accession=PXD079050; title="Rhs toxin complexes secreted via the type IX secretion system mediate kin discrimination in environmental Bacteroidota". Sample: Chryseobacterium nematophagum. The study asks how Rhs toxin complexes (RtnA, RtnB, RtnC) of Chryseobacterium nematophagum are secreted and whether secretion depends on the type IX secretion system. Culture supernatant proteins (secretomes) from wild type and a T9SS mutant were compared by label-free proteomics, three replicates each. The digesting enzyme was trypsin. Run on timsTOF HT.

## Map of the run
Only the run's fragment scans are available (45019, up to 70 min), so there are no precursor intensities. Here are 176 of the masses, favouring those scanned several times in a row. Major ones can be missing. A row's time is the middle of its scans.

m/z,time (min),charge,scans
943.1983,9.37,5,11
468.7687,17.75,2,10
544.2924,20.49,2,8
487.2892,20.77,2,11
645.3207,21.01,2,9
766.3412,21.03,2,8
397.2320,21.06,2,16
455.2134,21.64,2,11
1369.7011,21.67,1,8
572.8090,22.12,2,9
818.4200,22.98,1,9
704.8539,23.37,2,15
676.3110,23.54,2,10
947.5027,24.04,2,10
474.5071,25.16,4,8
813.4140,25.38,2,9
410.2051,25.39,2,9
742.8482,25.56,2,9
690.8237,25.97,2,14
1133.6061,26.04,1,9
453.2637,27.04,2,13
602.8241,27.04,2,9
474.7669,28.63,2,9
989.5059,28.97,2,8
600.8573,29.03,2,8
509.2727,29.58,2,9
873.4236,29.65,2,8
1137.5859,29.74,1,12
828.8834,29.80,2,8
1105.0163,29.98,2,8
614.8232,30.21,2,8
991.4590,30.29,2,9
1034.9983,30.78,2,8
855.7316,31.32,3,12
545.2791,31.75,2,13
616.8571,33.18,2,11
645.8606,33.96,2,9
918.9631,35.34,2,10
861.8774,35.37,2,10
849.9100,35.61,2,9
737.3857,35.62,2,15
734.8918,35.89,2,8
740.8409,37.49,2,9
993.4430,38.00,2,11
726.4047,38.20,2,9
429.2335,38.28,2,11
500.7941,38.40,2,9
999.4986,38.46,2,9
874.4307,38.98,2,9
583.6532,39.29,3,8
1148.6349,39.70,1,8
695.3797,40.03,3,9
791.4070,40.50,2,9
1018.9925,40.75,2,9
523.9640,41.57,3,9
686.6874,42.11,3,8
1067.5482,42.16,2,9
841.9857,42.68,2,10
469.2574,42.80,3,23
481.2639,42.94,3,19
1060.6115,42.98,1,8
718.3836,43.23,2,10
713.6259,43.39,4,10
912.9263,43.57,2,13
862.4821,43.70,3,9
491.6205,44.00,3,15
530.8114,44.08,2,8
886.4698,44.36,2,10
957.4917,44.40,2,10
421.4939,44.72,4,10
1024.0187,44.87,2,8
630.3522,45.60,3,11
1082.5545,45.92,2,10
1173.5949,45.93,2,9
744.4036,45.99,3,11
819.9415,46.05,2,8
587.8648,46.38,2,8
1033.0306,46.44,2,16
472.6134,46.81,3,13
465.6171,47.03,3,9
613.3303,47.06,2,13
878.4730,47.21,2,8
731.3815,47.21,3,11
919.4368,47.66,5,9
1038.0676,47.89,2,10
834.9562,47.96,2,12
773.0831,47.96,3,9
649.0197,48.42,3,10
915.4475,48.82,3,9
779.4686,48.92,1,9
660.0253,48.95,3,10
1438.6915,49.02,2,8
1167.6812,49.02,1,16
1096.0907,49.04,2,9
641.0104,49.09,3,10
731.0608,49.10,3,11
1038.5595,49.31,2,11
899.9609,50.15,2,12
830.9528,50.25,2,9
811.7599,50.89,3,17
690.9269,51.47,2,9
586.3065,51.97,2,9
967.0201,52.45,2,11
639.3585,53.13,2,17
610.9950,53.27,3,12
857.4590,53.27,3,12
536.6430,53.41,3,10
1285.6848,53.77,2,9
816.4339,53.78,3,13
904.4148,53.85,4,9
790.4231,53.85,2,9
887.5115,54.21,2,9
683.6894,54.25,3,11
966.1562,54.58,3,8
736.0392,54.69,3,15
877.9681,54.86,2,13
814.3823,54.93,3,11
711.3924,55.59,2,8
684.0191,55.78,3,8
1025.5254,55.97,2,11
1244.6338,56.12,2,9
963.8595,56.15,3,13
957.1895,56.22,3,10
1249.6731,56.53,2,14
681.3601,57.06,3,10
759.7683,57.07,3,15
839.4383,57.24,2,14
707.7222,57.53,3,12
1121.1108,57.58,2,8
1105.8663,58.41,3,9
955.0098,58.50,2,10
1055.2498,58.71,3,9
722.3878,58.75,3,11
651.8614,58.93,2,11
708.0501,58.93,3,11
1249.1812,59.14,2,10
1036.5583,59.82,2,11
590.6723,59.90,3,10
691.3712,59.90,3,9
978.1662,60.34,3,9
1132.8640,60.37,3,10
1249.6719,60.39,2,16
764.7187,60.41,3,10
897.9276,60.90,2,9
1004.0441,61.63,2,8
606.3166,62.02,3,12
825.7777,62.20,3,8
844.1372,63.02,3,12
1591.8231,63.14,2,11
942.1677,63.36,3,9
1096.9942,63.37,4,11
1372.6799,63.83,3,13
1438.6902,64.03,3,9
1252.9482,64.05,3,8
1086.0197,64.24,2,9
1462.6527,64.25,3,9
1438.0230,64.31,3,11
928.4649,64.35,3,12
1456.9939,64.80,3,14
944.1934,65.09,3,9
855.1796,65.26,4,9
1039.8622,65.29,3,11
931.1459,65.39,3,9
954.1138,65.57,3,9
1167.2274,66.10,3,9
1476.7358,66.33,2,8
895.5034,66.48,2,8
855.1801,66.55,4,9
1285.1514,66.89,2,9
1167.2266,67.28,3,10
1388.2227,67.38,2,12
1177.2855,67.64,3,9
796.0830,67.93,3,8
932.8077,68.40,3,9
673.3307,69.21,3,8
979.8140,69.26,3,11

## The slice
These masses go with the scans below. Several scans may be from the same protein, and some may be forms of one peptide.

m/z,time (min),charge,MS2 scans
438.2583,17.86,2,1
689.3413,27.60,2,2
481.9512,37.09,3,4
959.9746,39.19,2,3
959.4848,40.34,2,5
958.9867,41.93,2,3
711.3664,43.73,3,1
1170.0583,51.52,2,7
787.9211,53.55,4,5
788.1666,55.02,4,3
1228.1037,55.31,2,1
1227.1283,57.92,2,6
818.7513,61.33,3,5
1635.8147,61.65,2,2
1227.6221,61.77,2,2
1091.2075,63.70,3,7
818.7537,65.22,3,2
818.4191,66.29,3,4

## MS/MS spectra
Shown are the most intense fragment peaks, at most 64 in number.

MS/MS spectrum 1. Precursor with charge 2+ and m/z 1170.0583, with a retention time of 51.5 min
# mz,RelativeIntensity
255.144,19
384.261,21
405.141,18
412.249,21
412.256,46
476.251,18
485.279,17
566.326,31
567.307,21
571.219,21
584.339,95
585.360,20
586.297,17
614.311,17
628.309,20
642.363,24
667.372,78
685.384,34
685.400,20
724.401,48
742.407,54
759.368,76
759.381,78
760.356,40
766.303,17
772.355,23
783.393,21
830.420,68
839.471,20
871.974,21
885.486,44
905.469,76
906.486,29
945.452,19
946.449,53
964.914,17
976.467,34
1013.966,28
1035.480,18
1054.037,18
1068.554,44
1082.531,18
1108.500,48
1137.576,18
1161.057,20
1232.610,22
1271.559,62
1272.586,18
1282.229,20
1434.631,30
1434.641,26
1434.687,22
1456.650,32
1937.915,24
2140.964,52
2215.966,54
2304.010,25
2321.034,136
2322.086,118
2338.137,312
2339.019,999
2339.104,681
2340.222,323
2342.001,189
Proposed sequence: VVNVTATGYYYYDAPNSQWK - secure
Fragment matches:
mz,ion
759.381,y6
830.420,y7
945.452,y8
1108.500,y9
1271.559,y10
1434.631,y11
1013.966,y17 2+
2140.964,y18
412.256,b4
584.339,b6
685.384,b7
742.407,b8
905.469,b9
1068.554,b10
566.326,b6-H2O
567.307,b6-NH3
667.372,b7-H2O
724.401,b8-H2O
384.261,a4
1161.057,precursor-H2O 2+
2339.104,precursor

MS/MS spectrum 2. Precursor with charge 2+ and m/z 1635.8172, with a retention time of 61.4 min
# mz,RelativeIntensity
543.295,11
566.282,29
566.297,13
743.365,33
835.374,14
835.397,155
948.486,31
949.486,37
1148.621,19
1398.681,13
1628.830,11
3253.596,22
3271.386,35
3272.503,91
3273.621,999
Proposed sequence: GLGNGTAATPFIVTNEITDSYTVLPGDDYIR - uncertain
Fragment matches:
mz,ion
566.297,y4
835.397,y7
948.486,y8
1398.681,y12
743.365,b9
949.486,y8 isotope

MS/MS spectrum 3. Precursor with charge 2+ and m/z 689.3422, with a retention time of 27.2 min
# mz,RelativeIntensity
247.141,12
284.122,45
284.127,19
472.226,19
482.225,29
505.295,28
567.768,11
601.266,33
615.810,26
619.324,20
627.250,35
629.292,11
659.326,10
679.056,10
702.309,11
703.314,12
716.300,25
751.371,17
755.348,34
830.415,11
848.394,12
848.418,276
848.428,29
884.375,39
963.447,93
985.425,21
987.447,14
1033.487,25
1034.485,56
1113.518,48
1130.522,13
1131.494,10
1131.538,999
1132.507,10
Proposed sequence: FVPADPMDKETK - secure
Fragment matches:
mz,ion
505.295,y4
751.371,y6
848.418,y7
963.447,y8
482.225,y8 2+
1034.485,y9
1131.538,y10
615.810,y11 2+
247.141,b2
1130.522,b10
830.415,y7-H2O
1113.518,y10-H2O
284.127,internal PAD
472.226,internal PMDK
601.266,internal PMDKE
627.250,internal PADPMD

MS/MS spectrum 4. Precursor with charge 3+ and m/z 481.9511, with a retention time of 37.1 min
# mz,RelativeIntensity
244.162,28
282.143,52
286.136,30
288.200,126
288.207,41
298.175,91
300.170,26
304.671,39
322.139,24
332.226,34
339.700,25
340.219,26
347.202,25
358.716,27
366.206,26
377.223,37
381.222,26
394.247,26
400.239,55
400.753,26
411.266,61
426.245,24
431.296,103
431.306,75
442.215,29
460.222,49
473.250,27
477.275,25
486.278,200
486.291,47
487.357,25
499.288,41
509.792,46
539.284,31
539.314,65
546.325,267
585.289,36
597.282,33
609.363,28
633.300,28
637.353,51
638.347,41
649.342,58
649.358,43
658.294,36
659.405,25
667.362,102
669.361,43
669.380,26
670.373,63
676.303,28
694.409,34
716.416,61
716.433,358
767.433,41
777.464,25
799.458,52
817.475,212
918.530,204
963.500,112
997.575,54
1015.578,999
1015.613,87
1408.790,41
Proposed sequence: TLTLPTTGIDVGKK - secure
Fragment matches:
mz,ion
332.226,y3
431.296,y4
546.325,y5
659.405,y6
716.433,y7
358.716,y7 2+
817.475,y8
918.530,y9
1015.578,y10
799.458,y8-H2O
400.239,y8-H2O 2+
997.575,y10-H2O
499.288,y10-H2O 2+
298.175,b3-H2O
411.266,b4-H2O
609.363,b6-H2O
767.433,b8-H2O
585.289,internal PTTGID

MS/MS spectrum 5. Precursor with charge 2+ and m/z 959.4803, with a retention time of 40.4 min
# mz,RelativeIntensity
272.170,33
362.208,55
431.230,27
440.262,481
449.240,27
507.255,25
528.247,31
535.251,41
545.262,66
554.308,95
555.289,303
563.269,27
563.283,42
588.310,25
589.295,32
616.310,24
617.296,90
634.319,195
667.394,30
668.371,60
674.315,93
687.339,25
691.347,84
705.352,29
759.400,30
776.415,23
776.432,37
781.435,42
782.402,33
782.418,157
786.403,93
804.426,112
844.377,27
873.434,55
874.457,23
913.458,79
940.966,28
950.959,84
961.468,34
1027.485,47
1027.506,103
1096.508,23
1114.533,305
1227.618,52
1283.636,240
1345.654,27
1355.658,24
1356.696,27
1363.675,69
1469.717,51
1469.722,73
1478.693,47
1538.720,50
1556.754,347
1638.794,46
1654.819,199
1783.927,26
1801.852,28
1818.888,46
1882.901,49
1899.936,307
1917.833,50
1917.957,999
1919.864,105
Proposed sequence: VYVSNAGLSNMNIN[+0.9840]PAPR - secure
Fragment matches:
mz,ion
272.170,y2
440.262,y4
555.289,y5
668.371,y6
782.418,y7
913.458,y8
1027.506,y9
1114.533,y10
1227.618,y11
1469.717,y14
1556.754,y15
1818.888,y17
362.208,b3
449.240,b4
563.283,b5
634.319,b6
691.347,b7
804.426,b8
1363.675,b13
1478.693,b14
1638.794,y16-NH3
1801.852,y17-NH3
431.230,b4-H2O
616.310,b6-H2O
617.296,b6-NH3
674.315,b7-NH3
1345.654,b13-H2O
776.432,a8
950.959,precursor-NH3 2+
1917.957,precursor

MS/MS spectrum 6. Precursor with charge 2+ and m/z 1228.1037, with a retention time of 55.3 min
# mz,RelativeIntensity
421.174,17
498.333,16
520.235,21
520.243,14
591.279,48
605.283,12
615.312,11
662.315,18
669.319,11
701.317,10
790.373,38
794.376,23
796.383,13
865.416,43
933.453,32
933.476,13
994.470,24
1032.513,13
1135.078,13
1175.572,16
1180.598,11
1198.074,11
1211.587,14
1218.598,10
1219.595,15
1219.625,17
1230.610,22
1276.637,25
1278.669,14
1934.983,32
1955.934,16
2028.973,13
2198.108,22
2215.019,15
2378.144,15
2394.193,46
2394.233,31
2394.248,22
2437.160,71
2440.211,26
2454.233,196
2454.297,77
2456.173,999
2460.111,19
Proposed sequence: DAAYVAAQN[+0.9840]GTIVFVNTLDGSAAGK as its M+1 isotope - favoured
Fragment matches:
mz,ion
605.283,y7
933.453,y10
1032.513,y11
1278.669,y13
1934.983,y20
421.174,b4
520.243,b5
591.279,b6
662.315,b7
790.373,b8
1218.598,precursor-H2O 2+

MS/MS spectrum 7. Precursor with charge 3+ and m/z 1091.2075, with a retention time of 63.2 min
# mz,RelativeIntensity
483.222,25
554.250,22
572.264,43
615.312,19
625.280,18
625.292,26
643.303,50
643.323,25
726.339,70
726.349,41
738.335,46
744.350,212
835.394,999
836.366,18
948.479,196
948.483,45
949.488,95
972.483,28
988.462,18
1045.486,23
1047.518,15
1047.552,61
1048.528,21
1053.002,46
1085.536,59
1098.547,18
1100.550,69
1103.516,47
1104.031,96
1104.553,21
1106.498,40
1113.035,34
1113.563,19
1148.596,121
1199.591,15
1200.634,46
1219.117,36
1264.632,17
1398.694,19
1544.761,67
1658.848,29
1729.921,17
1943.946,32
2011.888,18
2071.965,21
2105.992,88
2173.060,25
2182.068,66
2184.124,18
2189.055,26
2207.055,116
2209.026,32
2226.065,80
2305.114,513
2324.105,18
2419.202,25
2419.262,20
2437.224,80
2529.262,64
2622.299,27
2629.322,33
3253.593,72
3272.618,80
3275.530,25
Proposed sequence: GLGN[+0.9840]GTAATPFIVTNEITDSYTVLPGDDYIR - favoured
Fragment matches:
mz,ion
738.335,y6
835.394,y7
948.479,y8
1047.552,y9
1148.596,y10
1398.694,y12
2071.965,y18
1264.632,y22 2+
2629.322,y23
572.264,b7
643.303,b8
744.350,b9
988.462,b11
1200.634,b13
1544.761,b16
2324.105,b23
2437.224,b24
483.222,b6-H2O
554.250,b7-H2O
625.292,b8-H2O
726.339,b9-H2O
1943.946,b20-NH3
2105.992,b21-H2O
2207.055,b22-H2O
2419.202,b24-H2O
615.312,a8
1085.536,precursor-NH3 3+
949.488,y8 isotope

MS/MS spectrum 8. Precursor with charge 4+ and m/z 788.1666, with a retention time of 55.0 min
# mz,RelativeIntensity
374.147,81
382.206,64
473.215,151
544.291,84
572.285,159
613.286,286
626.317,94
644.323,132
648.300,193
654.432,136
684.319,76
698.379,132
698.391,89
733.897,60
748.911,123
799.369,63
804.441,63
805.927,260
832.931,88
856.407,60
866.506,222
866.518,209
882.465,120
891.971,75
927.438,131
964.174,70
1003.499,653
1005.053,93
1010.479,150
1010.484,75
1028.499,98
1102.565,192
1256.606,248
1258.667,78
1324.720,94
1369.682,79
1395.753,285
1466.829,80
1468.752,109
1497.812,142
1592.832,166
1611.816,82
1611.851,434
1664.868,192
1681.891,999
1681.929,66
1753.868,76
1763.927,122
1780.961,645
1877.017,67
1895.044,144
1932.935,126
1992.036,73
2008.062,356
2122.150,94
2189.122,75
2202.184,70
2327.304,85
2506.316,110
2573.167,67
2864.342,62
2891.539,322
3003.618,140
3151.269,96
Proposed sequence: VGIN[+0.9840]TSAPDATLDIVANTADNTKPDGLLVPR - favoured
Fragment matches:
mz,ion
654.432,y6
866.506,y8
1324.720,y12
1395.753,y13
698.379,y13 2+
748.911,y14 2+
805.927,y15 2+
1681.891,y16
1780.961,y17
1005.053,y19 2+
2122.150,y20
2506.316,y24
644.323,b7
856.407,b9
927.438,b10
1028.499,b11
1256.606,b13
1369.682,b14
1468.752,b15
1592.832,y15-H2O
1664.868,y16-NH3
832.931,y16-NH3 2+
1763.927,y17-NH3
882.465,y17-NH3 2+
1877.017,y18-NH3
1992.036,y19-NH3
626.317,b7-H2O
1010.479,b11-H2O
613.286,internal PDATLD

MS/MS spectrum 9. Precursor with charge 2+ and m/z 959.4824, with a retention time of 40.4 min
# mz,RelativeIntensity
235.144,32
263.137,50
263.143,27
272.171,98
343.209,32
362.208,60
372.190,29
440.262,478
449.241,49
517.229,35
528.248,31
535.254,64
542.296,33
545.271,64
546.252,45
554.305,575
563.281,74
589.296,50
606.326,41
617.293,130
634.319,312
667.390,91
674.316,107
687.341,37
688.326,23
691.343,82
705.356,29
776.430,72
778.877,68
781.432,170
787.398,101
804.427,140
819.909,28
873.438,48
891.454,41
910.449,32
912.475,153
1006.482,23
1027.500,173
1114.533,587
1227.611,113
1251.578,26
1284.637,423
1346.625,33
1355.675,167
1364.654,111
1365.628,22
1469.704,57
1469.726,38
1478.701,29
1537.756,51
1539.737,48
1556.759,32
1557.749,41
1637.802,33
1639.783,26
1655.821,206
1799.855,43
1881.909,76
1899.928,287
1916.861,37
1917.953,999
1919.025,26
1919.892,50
Same precursor as scan 5 and at about the same time. A modification may sit on another residue here, which would move the fragments between the two sites. The peaks in common include that scan's b14, y2, y4, y9, y10, y11, y14 and y15.
Proposed sequence: VYVSNAGLSN[+0.9840]MNINPAPR - secure
Fragment matches:
mz,ion
272.171,y2
343.209,y3
440.262,y4
554.305,y5
667.390,y6
781.432,y7
912.475,y8
1027.500,y9
1114.533,y10
1227.611,y11
1284.637,y12
1355.675,y13
1469.726,y14
1556.759,y15
778.877,y15 2+
1655.821,y16
263.137,b2
362.208,b3
449.241,b4
563.281,b5
634.319,b6
691.343,b7
804.427,b8
891.454,b9
1006.482,b10
1251.578,b12
1364.654,b13
1478.701,b14
1539.737,y15-NH3
1637.802,y16-H2O
819.909,y16-NH3 2+
545.271,b5-H2O
546.252,b5-NH3
617.293,b6-NH3
674.316,b7-NH3
787.398,b8-NH3
873.438,b9-H2O
1346.625,b13-H2O
1557.749,b15-H2O
235.144,a2
606.326,a6
776.430,a8
1917.953,precursor
372.190,internal VSNA

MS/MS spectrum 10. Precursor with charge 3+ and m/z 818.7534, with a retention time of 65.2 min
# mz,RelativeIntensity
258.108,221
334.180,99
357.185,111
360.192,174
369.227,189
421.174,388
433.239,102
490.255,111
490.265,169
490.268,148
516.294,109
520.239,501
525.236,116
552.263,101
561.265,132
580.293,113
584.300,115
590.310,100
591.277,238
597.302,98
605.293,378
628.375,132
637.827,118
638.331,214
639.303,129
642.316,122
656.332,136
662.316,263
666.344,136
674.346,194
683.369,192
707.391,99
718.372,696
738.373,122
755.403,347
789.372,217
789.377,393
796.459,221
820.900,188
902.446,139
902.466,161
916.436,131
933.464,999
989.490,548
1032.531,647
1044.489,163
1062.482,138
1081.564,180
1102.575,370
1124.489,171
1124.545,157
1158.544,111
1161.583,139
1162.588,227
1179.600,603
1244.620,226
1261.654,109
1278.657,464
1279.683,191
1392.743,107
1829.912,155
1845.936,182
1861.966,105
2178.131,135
Proposed sequence: DAAYVAAQNGTIVFVNTLDGSAAGK as its M+1 isotope - probable
Fragment matches:
mz,ion
433.239,y5
490.265,y6
605.293,y7
718.372,y8
933.464,y10
1032.531,y11
1179.600,y12
590.310,y12 2+
1278.657,y13
258.108,b3
421.174,b4
520.239,b5
591.277,b6
662.316,b7
1062.482,b11
916.436,y10-NH3
1161.583,y12-H2O
1162.588,y12-NH3
1261.654,y13-NH3
1845.936,y19-NH3
2178.131,y22-H2O
1044.489,b11-H2O
1158.544,b12-NH3

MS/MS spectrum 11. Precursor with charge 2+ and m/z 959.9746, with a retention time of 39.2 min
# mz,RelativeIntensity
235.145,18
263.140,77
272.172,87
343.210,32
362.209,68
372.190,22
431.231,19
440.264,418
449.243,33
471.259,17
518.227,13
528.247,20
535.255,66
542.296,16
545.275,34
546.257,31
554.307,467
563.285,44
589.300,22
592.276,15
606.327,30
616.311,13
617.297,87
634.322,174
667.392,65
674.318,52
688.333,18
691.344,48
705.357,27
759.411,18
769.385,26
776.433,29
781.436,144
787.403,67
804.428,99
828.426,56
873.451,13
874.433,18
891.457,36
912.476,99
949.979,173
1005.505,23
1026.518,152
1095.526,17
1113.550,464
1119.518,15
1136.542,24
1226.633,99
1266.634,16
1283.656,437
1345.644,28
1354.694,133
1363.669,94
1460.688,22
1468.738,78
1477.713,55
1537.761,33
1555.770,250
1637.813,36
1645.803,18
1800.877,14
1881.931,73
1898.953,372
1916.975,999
Proposed sequence: VYVSNAGLSNMN[+0.9840]INPAPR as its M+1 isotope - probable
Fragment matches:
mz,ion
272.172,y2
343.210,y3
440.264,y4
554.307,y5
667.392,y6
263.140,b2
362.209,b3
449.243,b4
563.285,b5
634.322,b6
691.344,b7
804.428,b8
891.457,b9
1005.505,b10
1136.542,b11
1266.634,y12-H2O
1637.813,y16-H2O
1800.877,y17-H2O
431.231,b4-H2O
545.275,b5-H2O
546.257,b5-NH3
616.311,b6-H2O
617.297,b6-NH3
674.318,b7-NH3
787.403,b8-NH3
873.451,b9-H2O
874.433,b9-NH3
1119.518,b11-NH3
1460.688,b14-H2O
235.145,a2
606.327,a6
776.433,a8
372.190,internal VSNA

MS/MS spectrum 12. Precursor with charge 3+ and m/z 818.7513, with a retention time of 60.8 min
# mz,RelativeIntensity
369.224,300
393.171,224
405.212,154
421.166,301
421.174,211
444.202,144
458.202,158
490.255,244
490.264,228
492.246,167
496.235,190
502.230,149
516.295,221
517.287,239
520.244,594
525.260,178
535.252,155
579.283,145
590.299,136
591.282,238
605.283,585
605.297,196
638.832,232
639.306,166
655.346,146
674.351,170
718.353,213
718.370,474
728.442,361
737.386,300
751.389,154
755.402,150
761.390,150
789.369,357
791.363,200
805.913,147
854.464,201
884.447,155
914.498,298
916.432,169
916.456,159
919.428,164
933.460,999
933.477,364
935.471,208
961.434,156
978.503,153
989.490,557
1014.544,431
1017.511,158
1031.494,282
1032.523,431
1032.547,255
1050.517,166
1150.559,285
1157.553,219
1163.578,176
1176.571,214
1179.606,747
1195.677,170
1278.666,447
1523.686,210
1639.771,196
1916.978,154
Proposed sequence: DAAYVAAQNGTIVFVNTLDGSAAGK as its M+1 isotope - probable
Fragment matches:
mz,ion
490.264,y6
605.283,y7
718.370,y8
933.460,y10
1032.523,y11
1179.606,y12
590.299,y12 2+
1278.666,y13
421.174,b4
520.244,b5
591.282,b6
961.434,b10
916.432,y10-NH3
1916.978,y20-NH3
502.230,b5-H2O
1157.553,b12-H2O
492.246,a5
405.212,internal AAYV

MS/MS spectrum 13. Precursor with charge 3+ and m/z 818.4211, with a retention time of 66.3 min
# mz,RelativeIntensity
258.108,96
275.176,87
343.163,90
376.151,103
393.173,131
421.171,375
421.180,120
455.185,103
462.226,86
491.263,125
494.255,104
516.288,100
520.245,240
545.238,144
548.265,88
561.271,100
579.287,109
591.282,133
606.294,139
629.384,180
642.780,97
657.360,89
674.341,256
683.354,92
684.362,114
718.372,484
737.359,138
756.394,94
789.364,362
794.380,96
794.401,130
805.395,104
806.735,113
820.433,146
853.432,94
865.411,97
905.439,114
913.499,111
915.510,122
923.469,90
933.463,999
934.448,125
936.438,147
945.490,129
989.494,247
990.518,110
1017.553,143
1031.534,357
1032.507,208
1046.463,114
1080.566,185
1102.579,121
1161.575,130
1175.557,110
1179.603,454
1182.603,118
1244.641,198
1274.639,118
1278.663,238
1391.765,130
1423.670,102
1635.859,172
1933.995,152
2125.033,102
Proposed sequence: DAAYVAAQNGTIVFVNTLDGSAAGK - probable
Fragment matches:
mz,ion
275.176,y3
718.372,y8
933.463,y10
1179.603,y12
1278.663,y13
1391.765,y14
1933.995,y20
756.394,y23 3+
258.108,b3
421.171,b4
520.245,b5
591.282,b6
1175.557,b12
1274.639,b13
1161.575,y12-H2O
923.469,y19-NH3 2+

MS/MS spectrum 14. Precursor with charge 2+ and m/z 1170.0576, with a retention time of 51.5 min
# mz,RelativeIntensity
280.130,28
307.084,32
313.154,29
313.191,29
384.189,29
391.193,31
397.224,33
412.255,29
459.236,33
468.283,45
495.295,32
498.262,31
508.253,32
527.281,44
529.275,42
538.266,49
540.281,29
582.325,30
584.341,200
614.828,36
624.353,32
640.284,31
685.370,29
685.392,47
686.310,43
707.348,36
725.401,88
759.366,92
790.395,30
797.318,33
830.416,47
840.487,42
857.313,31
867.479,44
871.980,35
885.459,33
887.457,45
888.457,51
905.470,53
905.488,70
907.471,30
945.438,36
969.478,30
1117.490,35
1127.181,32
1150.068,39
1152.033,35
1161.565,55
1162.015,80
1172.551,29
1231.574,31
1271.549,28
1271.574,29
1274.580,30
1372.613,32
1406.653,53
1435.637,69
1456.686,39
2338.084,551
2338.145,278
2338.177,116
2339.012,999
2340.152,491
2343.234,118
Same precursor as scan 1 and at about the same time. Recurring here: scan 1's b4, b6, b7, b9, y6, y7, y8 and y10.
Proposed sequence: VVNVTATGYYYYDAPNSQWK - probable
Fragment matches:
mz,ion
759.366,y6
830.416,y7
945.438,y8
1271.574,y10
313.191,b3
412.255,b4
584.341,b6
685.392,b7
905.470,b9
495.295,b5-H2O
887.457,b9-H2O
888.457,b9-NH3

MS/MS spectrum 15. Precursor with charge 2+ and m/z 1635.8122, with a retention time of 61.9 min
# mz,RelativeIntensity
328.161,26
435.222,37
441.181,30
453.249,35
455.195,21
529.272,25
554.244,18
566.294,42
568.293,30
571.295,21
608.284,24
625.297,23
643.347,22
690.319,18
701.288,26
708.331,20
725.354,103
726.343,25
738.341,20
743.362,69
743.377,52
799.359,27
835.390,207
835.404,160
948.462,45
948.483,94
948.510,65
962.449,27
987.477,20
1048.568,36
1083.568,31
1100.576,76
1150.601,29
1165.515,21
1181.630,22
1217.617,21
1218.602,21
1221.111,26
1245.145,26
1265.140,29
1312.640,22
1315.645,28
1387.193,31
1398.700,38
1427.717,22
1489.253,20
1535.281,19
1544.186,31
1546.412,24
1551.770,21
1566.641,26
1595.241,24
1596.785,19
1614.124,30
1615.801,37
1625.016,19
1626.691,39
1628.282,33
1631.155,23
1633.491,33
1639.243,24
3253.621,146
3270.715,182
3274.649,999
Proposed sequence: GLGNGTAATPFIVTNEITDSYTVLPGDDYIR - probable
Fragment matches:
mz,ion
566.294,y4
738.341,y6
835.390,y7
948.483,y8
1398.700,y12
743.362,b9
987.477,b11
1100.576,b12
1596.785,y14-H2O
1427.717,y26-H2O 2+
625.297,b8-NH3
725.354,b9-H2O
726.343,b9-NH3
1083.568,b12-NH3
1181.630,b13-H2O

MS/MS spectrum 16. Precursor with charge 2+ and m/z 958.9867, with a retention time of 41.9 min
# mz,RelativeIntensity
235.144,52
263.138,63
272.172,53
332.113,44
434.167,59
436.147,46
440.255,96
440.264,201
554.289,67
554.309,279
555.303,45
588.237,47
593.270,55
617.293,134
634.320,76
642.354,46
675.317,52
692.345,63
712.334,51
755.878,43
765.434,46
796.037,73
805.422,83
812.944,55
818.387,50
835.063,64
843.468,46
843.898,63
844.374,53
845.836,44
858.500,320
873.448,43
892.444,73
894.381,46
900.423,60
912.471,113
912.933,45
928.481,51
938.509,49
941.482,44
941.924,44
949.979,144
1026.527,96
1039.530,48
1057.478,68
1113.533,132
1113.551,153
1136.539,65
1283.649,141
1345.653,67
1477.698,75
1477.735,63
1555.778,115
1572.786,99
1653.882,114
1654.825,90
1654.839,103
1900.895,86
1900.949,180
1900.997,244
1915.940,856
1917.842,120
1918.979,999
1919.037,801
Relative to scan 5, this peptide measures about 0.99 Da lighter. Recurring here: that scan's b6, y2 and y4. Shifted by that mass: that scan's b14 to 1477.698, y5 to 554.309, y8 to 912.471, y9 to 1026.527, y10 to 1113.551.
Proposed sequence: VYVSNAGLSNMNINPAPR - secure
Fragment matches:
mz,ion
272.172,y2
440.264,y4
554.309,y5
912.471,y8
1026.527,y9
1113.551,y10
1283.649,y12
1555.778,y15
1654.839,y16
263.138,b2
634.320,b6
1136.539,b11
1477.698,b14
617.293,b6-NH3
873.448,b9-H2O
1345.653,b13-H2O
235.144,a2
949.979,precursor-H2O 2+

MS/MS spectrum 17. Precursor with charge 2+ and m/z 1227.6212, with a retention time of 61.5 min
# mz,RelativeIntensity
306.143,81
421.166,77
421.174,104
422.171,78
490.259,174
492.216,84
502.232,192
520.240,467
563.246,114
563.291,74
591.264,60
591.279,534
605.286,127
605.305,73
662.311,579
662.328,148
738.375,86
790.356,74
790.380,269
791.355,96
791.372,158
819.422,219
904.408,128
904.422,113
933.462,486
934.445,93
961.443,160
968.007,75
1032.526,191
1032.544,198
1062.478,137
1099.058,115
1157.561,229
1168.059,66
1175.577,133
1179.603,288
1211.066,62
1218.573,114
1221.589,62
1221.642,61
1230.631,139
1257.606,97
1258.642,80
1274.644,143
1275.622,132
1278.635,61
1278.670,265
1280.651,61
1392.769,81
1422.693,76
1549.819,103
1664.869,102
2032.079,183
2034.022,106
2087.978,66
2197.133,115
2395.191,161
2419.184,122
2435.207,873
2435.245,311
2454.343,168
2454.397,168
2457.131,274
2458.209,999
Proposed sequence: DAAYVAAQNGTIVFVNTLDGSAAGK as its M+1 isotope - probable
Fragment matches:
mz,ion
490.259,y6
605.286,y7
819.422,y9
933.462,y10
1032.526,y11
1179.603,y12
1278.670,y13
1549.819,y16
421.174,b4
520.240,b5
591.279,b6
662.311,b7
790.380,b8
904.422,b9
961.443,b10
1062.478,b11
1175.577,b12
1274.644,b13
502.232,b5-H2O
1157.561,b12-H2O
1257.606,b13-NH3
306.143,internal AAY

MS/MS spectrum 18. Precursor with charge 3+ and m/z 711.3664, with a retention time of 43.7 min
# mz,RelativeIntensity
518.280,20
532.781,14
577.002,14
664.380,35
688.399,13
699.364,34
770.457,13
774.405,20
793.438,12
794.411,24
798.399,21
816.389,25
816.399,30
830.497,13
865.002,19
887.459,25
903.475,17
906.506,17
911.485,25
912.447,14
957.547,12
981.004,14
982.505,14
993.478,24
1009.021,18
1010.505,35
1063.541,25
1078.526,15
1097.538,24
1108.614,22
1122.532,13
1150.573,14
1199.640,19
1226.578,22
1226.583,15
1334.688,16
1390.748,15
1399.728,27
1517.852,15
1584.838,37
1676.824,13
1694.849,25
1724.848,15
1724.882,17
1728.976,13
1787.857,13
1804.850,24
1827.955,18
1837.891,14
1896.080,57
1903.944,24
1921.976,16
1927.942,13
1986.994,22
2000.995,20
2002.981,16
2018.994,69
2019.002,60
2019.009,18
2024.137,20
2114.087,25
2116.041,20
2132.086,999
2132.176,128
Proposed sequence: LGGMARPDLADELEKQFNK - probable
Fragment matches:
mz,ion
664.380,y5
906.506,y7
518.280,y8 2+
1150.573,y9
1334.688,y11
887.459,y15 2+
2018.994,y18
798.399,b8
911.485,b9
982.505,b10
1097.538,b11
1226.583,b12
1724.848,b16
993.478,b18 2+
2000.995,y18-H2O
2132.086,precursor

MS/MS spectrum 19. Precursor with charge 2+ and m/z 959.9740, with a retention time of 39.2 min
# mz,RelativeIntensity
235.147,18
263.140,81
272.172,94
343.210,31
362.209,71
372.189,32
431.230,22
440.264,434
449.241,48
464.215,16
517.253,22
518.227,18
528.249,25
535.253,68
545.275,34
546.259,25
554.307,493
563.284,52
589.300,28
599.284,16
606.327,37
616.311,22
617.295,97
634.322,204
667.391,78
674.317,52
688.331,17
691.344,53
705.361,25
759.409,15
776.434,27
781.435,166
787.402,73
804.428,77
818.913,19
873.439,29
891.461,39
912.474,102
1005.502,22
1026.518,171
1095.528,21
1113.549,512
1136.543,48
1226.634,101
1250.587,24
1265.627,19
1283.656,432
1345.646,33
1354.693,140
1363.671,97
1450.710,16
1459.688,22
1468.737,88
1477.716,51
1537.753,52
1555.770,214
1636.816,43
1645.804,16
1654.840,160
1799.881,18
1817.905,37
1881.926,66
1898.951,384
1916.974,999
Proposed sequence: VYVSNAGLSNMN[+0.9840]INPAPR as its M+1 isotope - probable
Fragment matches:
mz,ion
272.172,y2
343.210,y3
440.264,y4
554.307,y5
667.391,y6
263.140,b2
362.209,b3
449.241,b4
563.284,b5
634.322,b6
691.344,b7
804.428,b8
891.461,b9
1005.502,b10
1136.543,b11
431.230,b4-H2O
545.275,b5-H2O
546.259,b5-NH3
616.311,b6-H2O
617.295,b6-NH3
674.317,b7-NH3
787.402,b8-NH3
235.147,a2
606.327,a6
776.434,a8
372.189,internal VSNA
464.215,internal YVSN

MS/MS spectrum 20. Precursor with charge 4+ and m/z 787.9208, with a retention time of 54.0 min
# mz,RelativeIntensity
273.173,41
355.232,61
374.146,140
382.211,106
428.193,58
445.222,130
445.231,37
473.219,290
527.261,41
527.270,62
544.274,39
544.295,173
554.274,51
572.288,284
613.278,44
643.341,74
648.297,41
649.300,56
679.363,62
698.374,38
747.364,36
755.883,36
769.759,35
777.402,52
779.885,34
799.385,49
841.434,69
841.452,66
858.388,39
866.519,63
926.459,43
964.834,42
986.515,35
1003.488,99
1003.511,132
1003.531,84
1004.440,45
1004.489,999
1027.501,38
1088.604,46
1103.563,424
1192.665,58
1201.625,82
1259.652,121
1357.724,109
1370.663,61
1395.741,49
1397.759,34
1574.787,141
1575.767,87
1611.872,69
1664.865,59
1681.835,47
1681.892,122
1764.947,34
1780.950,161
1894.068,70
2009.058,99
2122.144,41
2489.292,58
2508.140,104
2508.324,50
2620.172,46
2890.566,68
Proposed sequence: VGINTSAPDATLDIVANTADNTKPDGLLVPR - probable
Fragment matches:
mz,ion
866.519,y8
1395.741,y13
698.374,y13 2+
1681.892,y16
841.452,y16 2+
1780.950,y17
1894.068,y18
2009.058,y19
2122.144,y20
643.341,b7
926.459,b10
1027.501,b11
1192.665,y11-NH3
1664.865,y16-NH3
2489.292,y24-NH3

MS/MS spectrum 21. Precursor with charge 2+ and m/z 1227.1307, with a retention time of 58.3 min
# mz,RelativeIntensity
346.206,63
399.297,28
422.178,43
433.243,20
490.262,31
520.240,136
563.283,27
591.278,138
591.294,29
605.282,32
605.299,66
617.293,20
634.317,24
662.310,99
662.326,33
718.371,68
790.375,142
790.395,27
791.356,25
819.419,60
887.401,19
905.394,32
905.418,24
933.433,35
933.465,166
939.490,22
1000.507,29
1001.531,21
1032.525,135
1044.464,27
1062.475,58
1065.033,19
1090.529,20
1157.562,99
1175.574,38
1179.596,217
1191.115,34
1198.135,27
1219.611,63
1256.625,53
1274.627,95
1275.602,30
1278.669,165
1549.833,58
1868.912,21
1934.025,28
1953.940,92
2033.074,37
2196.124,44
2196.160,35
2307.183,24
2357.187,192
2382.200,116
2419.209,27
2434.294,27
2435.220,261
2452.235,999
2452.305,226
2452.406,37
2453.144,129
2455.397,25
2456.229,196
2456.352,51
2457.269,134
The same neutral mass as scan 13, in a different charge state, but 8 min earlier. Shared peaks include scan 13's b6, b12, b13, y8, y10, y12, y13 and y20.
Proposed sequence: DAAYVAAQNGTIVFVNTLDGSAAGK - secure
Fragment matches:
mz,ion
346.206,y4
433.243,y5
490.262,y6
605.282,y7
718.371,y8
819.419,y9
933.465,y10
1032.525,y11
1179.596,y12
1278.669,y13
1549.833,y16
1934.025,y20
2033.074,y21
2196.124,y22
520.240,b5
591.278,b6
662.310,b7
790.375,b8
1062.475,b11
1175.574,b12
1274.627,b13
887.401,b9-NH3
1044.464,b11-H2O
1157.562,b12-H2O
1256.625,b13-H2O
563.283,a6
634.317,a7

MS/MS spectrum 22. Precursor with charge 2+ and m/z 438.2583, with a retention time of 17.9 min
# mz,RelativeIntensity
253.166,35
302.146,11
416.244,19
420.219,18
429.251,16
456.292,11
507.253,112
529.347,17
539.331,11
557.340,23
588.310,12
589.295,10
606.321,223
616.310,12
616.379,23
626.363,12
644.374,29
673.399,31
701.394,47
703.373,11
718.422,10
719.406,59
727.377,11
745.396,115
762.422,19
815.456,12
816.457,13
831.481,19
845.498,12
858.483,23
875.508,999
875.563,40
Proposed sequence: LRVSTSGR - secure
Fragment matches:
mz,ion
420.219,y4
507.253,y5
606.321,y6
762.422,y7
456.292,b4
557.340,b5
644.374,b6
701.394,b7
302.146,y3-NH3
588.310,y6-H2O
589.295,y6-NH3
745.396,y7-NH3
253.166,b2-NH3
539.331,b5-H2O
626.363,b6-H2O
529.347,a5
616.379,a6
673.399,a7
429.251,precursor-H2O 2+
875.508,precursor

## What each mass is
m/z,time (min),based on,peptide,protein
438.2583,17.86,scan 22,LRVSTSGR,Uncharacterized protein (A0A3M7L999)
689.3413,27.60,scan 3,FVPADPMDKETK,Aldehyde dehydrogenase family protein (A0A3M7L7S5)
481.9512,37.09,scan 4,TLTLPTTGIDVGKK,Uncharacterized protein (A0A3M7L999)
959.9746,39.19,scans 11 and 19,VYVSNAGLSNMN[+0.9840]INPAPR as its M+1 isotope,Uncharacterized protein (A0A3M7L999)
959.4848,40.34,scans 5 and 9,VYVSNAGLSN[+0.9840]MNINPAPR,Uncharacterized protein (A0A3M7L999)
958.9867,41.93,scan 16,VYVSNAGLSNMNINPAPR,Uncharacterized protein (A0A3M7L999)
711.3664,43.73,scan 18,LGGMARPDLADELEKQFNK,Aldehyde dehydrogenase family protein (A0A3M7L7S5)
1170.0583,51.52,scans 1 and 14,VVNVTATGYYYYDAPNSQWK,Uncharacterized protein (A0A3M7L999)
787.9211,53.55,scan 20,VGINTSAPDATLDIVANTADNTKPDGLLVPR,Uncharacterized protein (A0A3M7L999)
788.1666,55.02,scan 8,VGIN[+0.9840]TSAPDATLDIVANTADNTKPDGLLVPR (uncertain),"Uncharacterized protein (A0A3M7L999), if the peptide is right"
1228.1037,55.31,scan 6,DAAYVAAQN[+0.9840]GTIVFVNTLDGSAAGK as its M+1 isotope (uncertain),"Uncharacterized protein (A0A3M7L999), if the peptide is right"
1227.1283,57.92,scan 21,DAAYVAAQNGTIVFVNTLDGSAAGK,Uncharacterized protein (A0A3M7L999)
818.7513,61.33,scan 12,DAAYVAAQNGTIVFVNTLDGSAAGK as its M+1 isotope,Uncharacterized protein (A0A3M7L999)
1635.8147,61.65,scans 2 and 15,GLGNGTAATPFIVTNEITDSYTVLPGDDYIR,Uncharacterized protein (A0A3M7L999)
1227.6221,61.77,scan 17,DAAYVAAQNGTIVFVNTLDGSAAGK as its M+1 isotope,Uncharacterized protein (A0A3M7L999)
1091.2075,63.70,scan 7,GLGN[+0.9840]GTAATPFIVTNEITDSYTVLPGDDYIR (uncertain),"Uncharacterized protein (A0A3M7L999), if the peptide is right"
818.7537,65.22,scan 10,DAAYVAAQNGTIVFVNTLDGSAAGK as its M+1 isotope,Uncharacterized protein (A0A3M7L999)
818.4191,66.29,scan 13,DAAYVAAQNGTIVFVNTLDGSAAGK,Uncharacterized protein (A0A3M7L999)

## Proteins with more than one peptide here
- Scans 1, 4, 5, 9, 10, 11, 12, 13, 14, 15, 16, 17, 19, 20, 21 and 22: 7 peptides of Uncharacterized protein (D1632_06705, A0A3M7L999). These scans cover residues 25-55 and 65-180 of its 209 residues. Scans 2, 6, 7 and 8 may belong here too.
- Scans 3 and 18: 2 peptides of Aldehyde dehydrogenase family protein (D1632_17390, A0A3M7L7S5). These scans cover residues 268-298 of its 430 residues.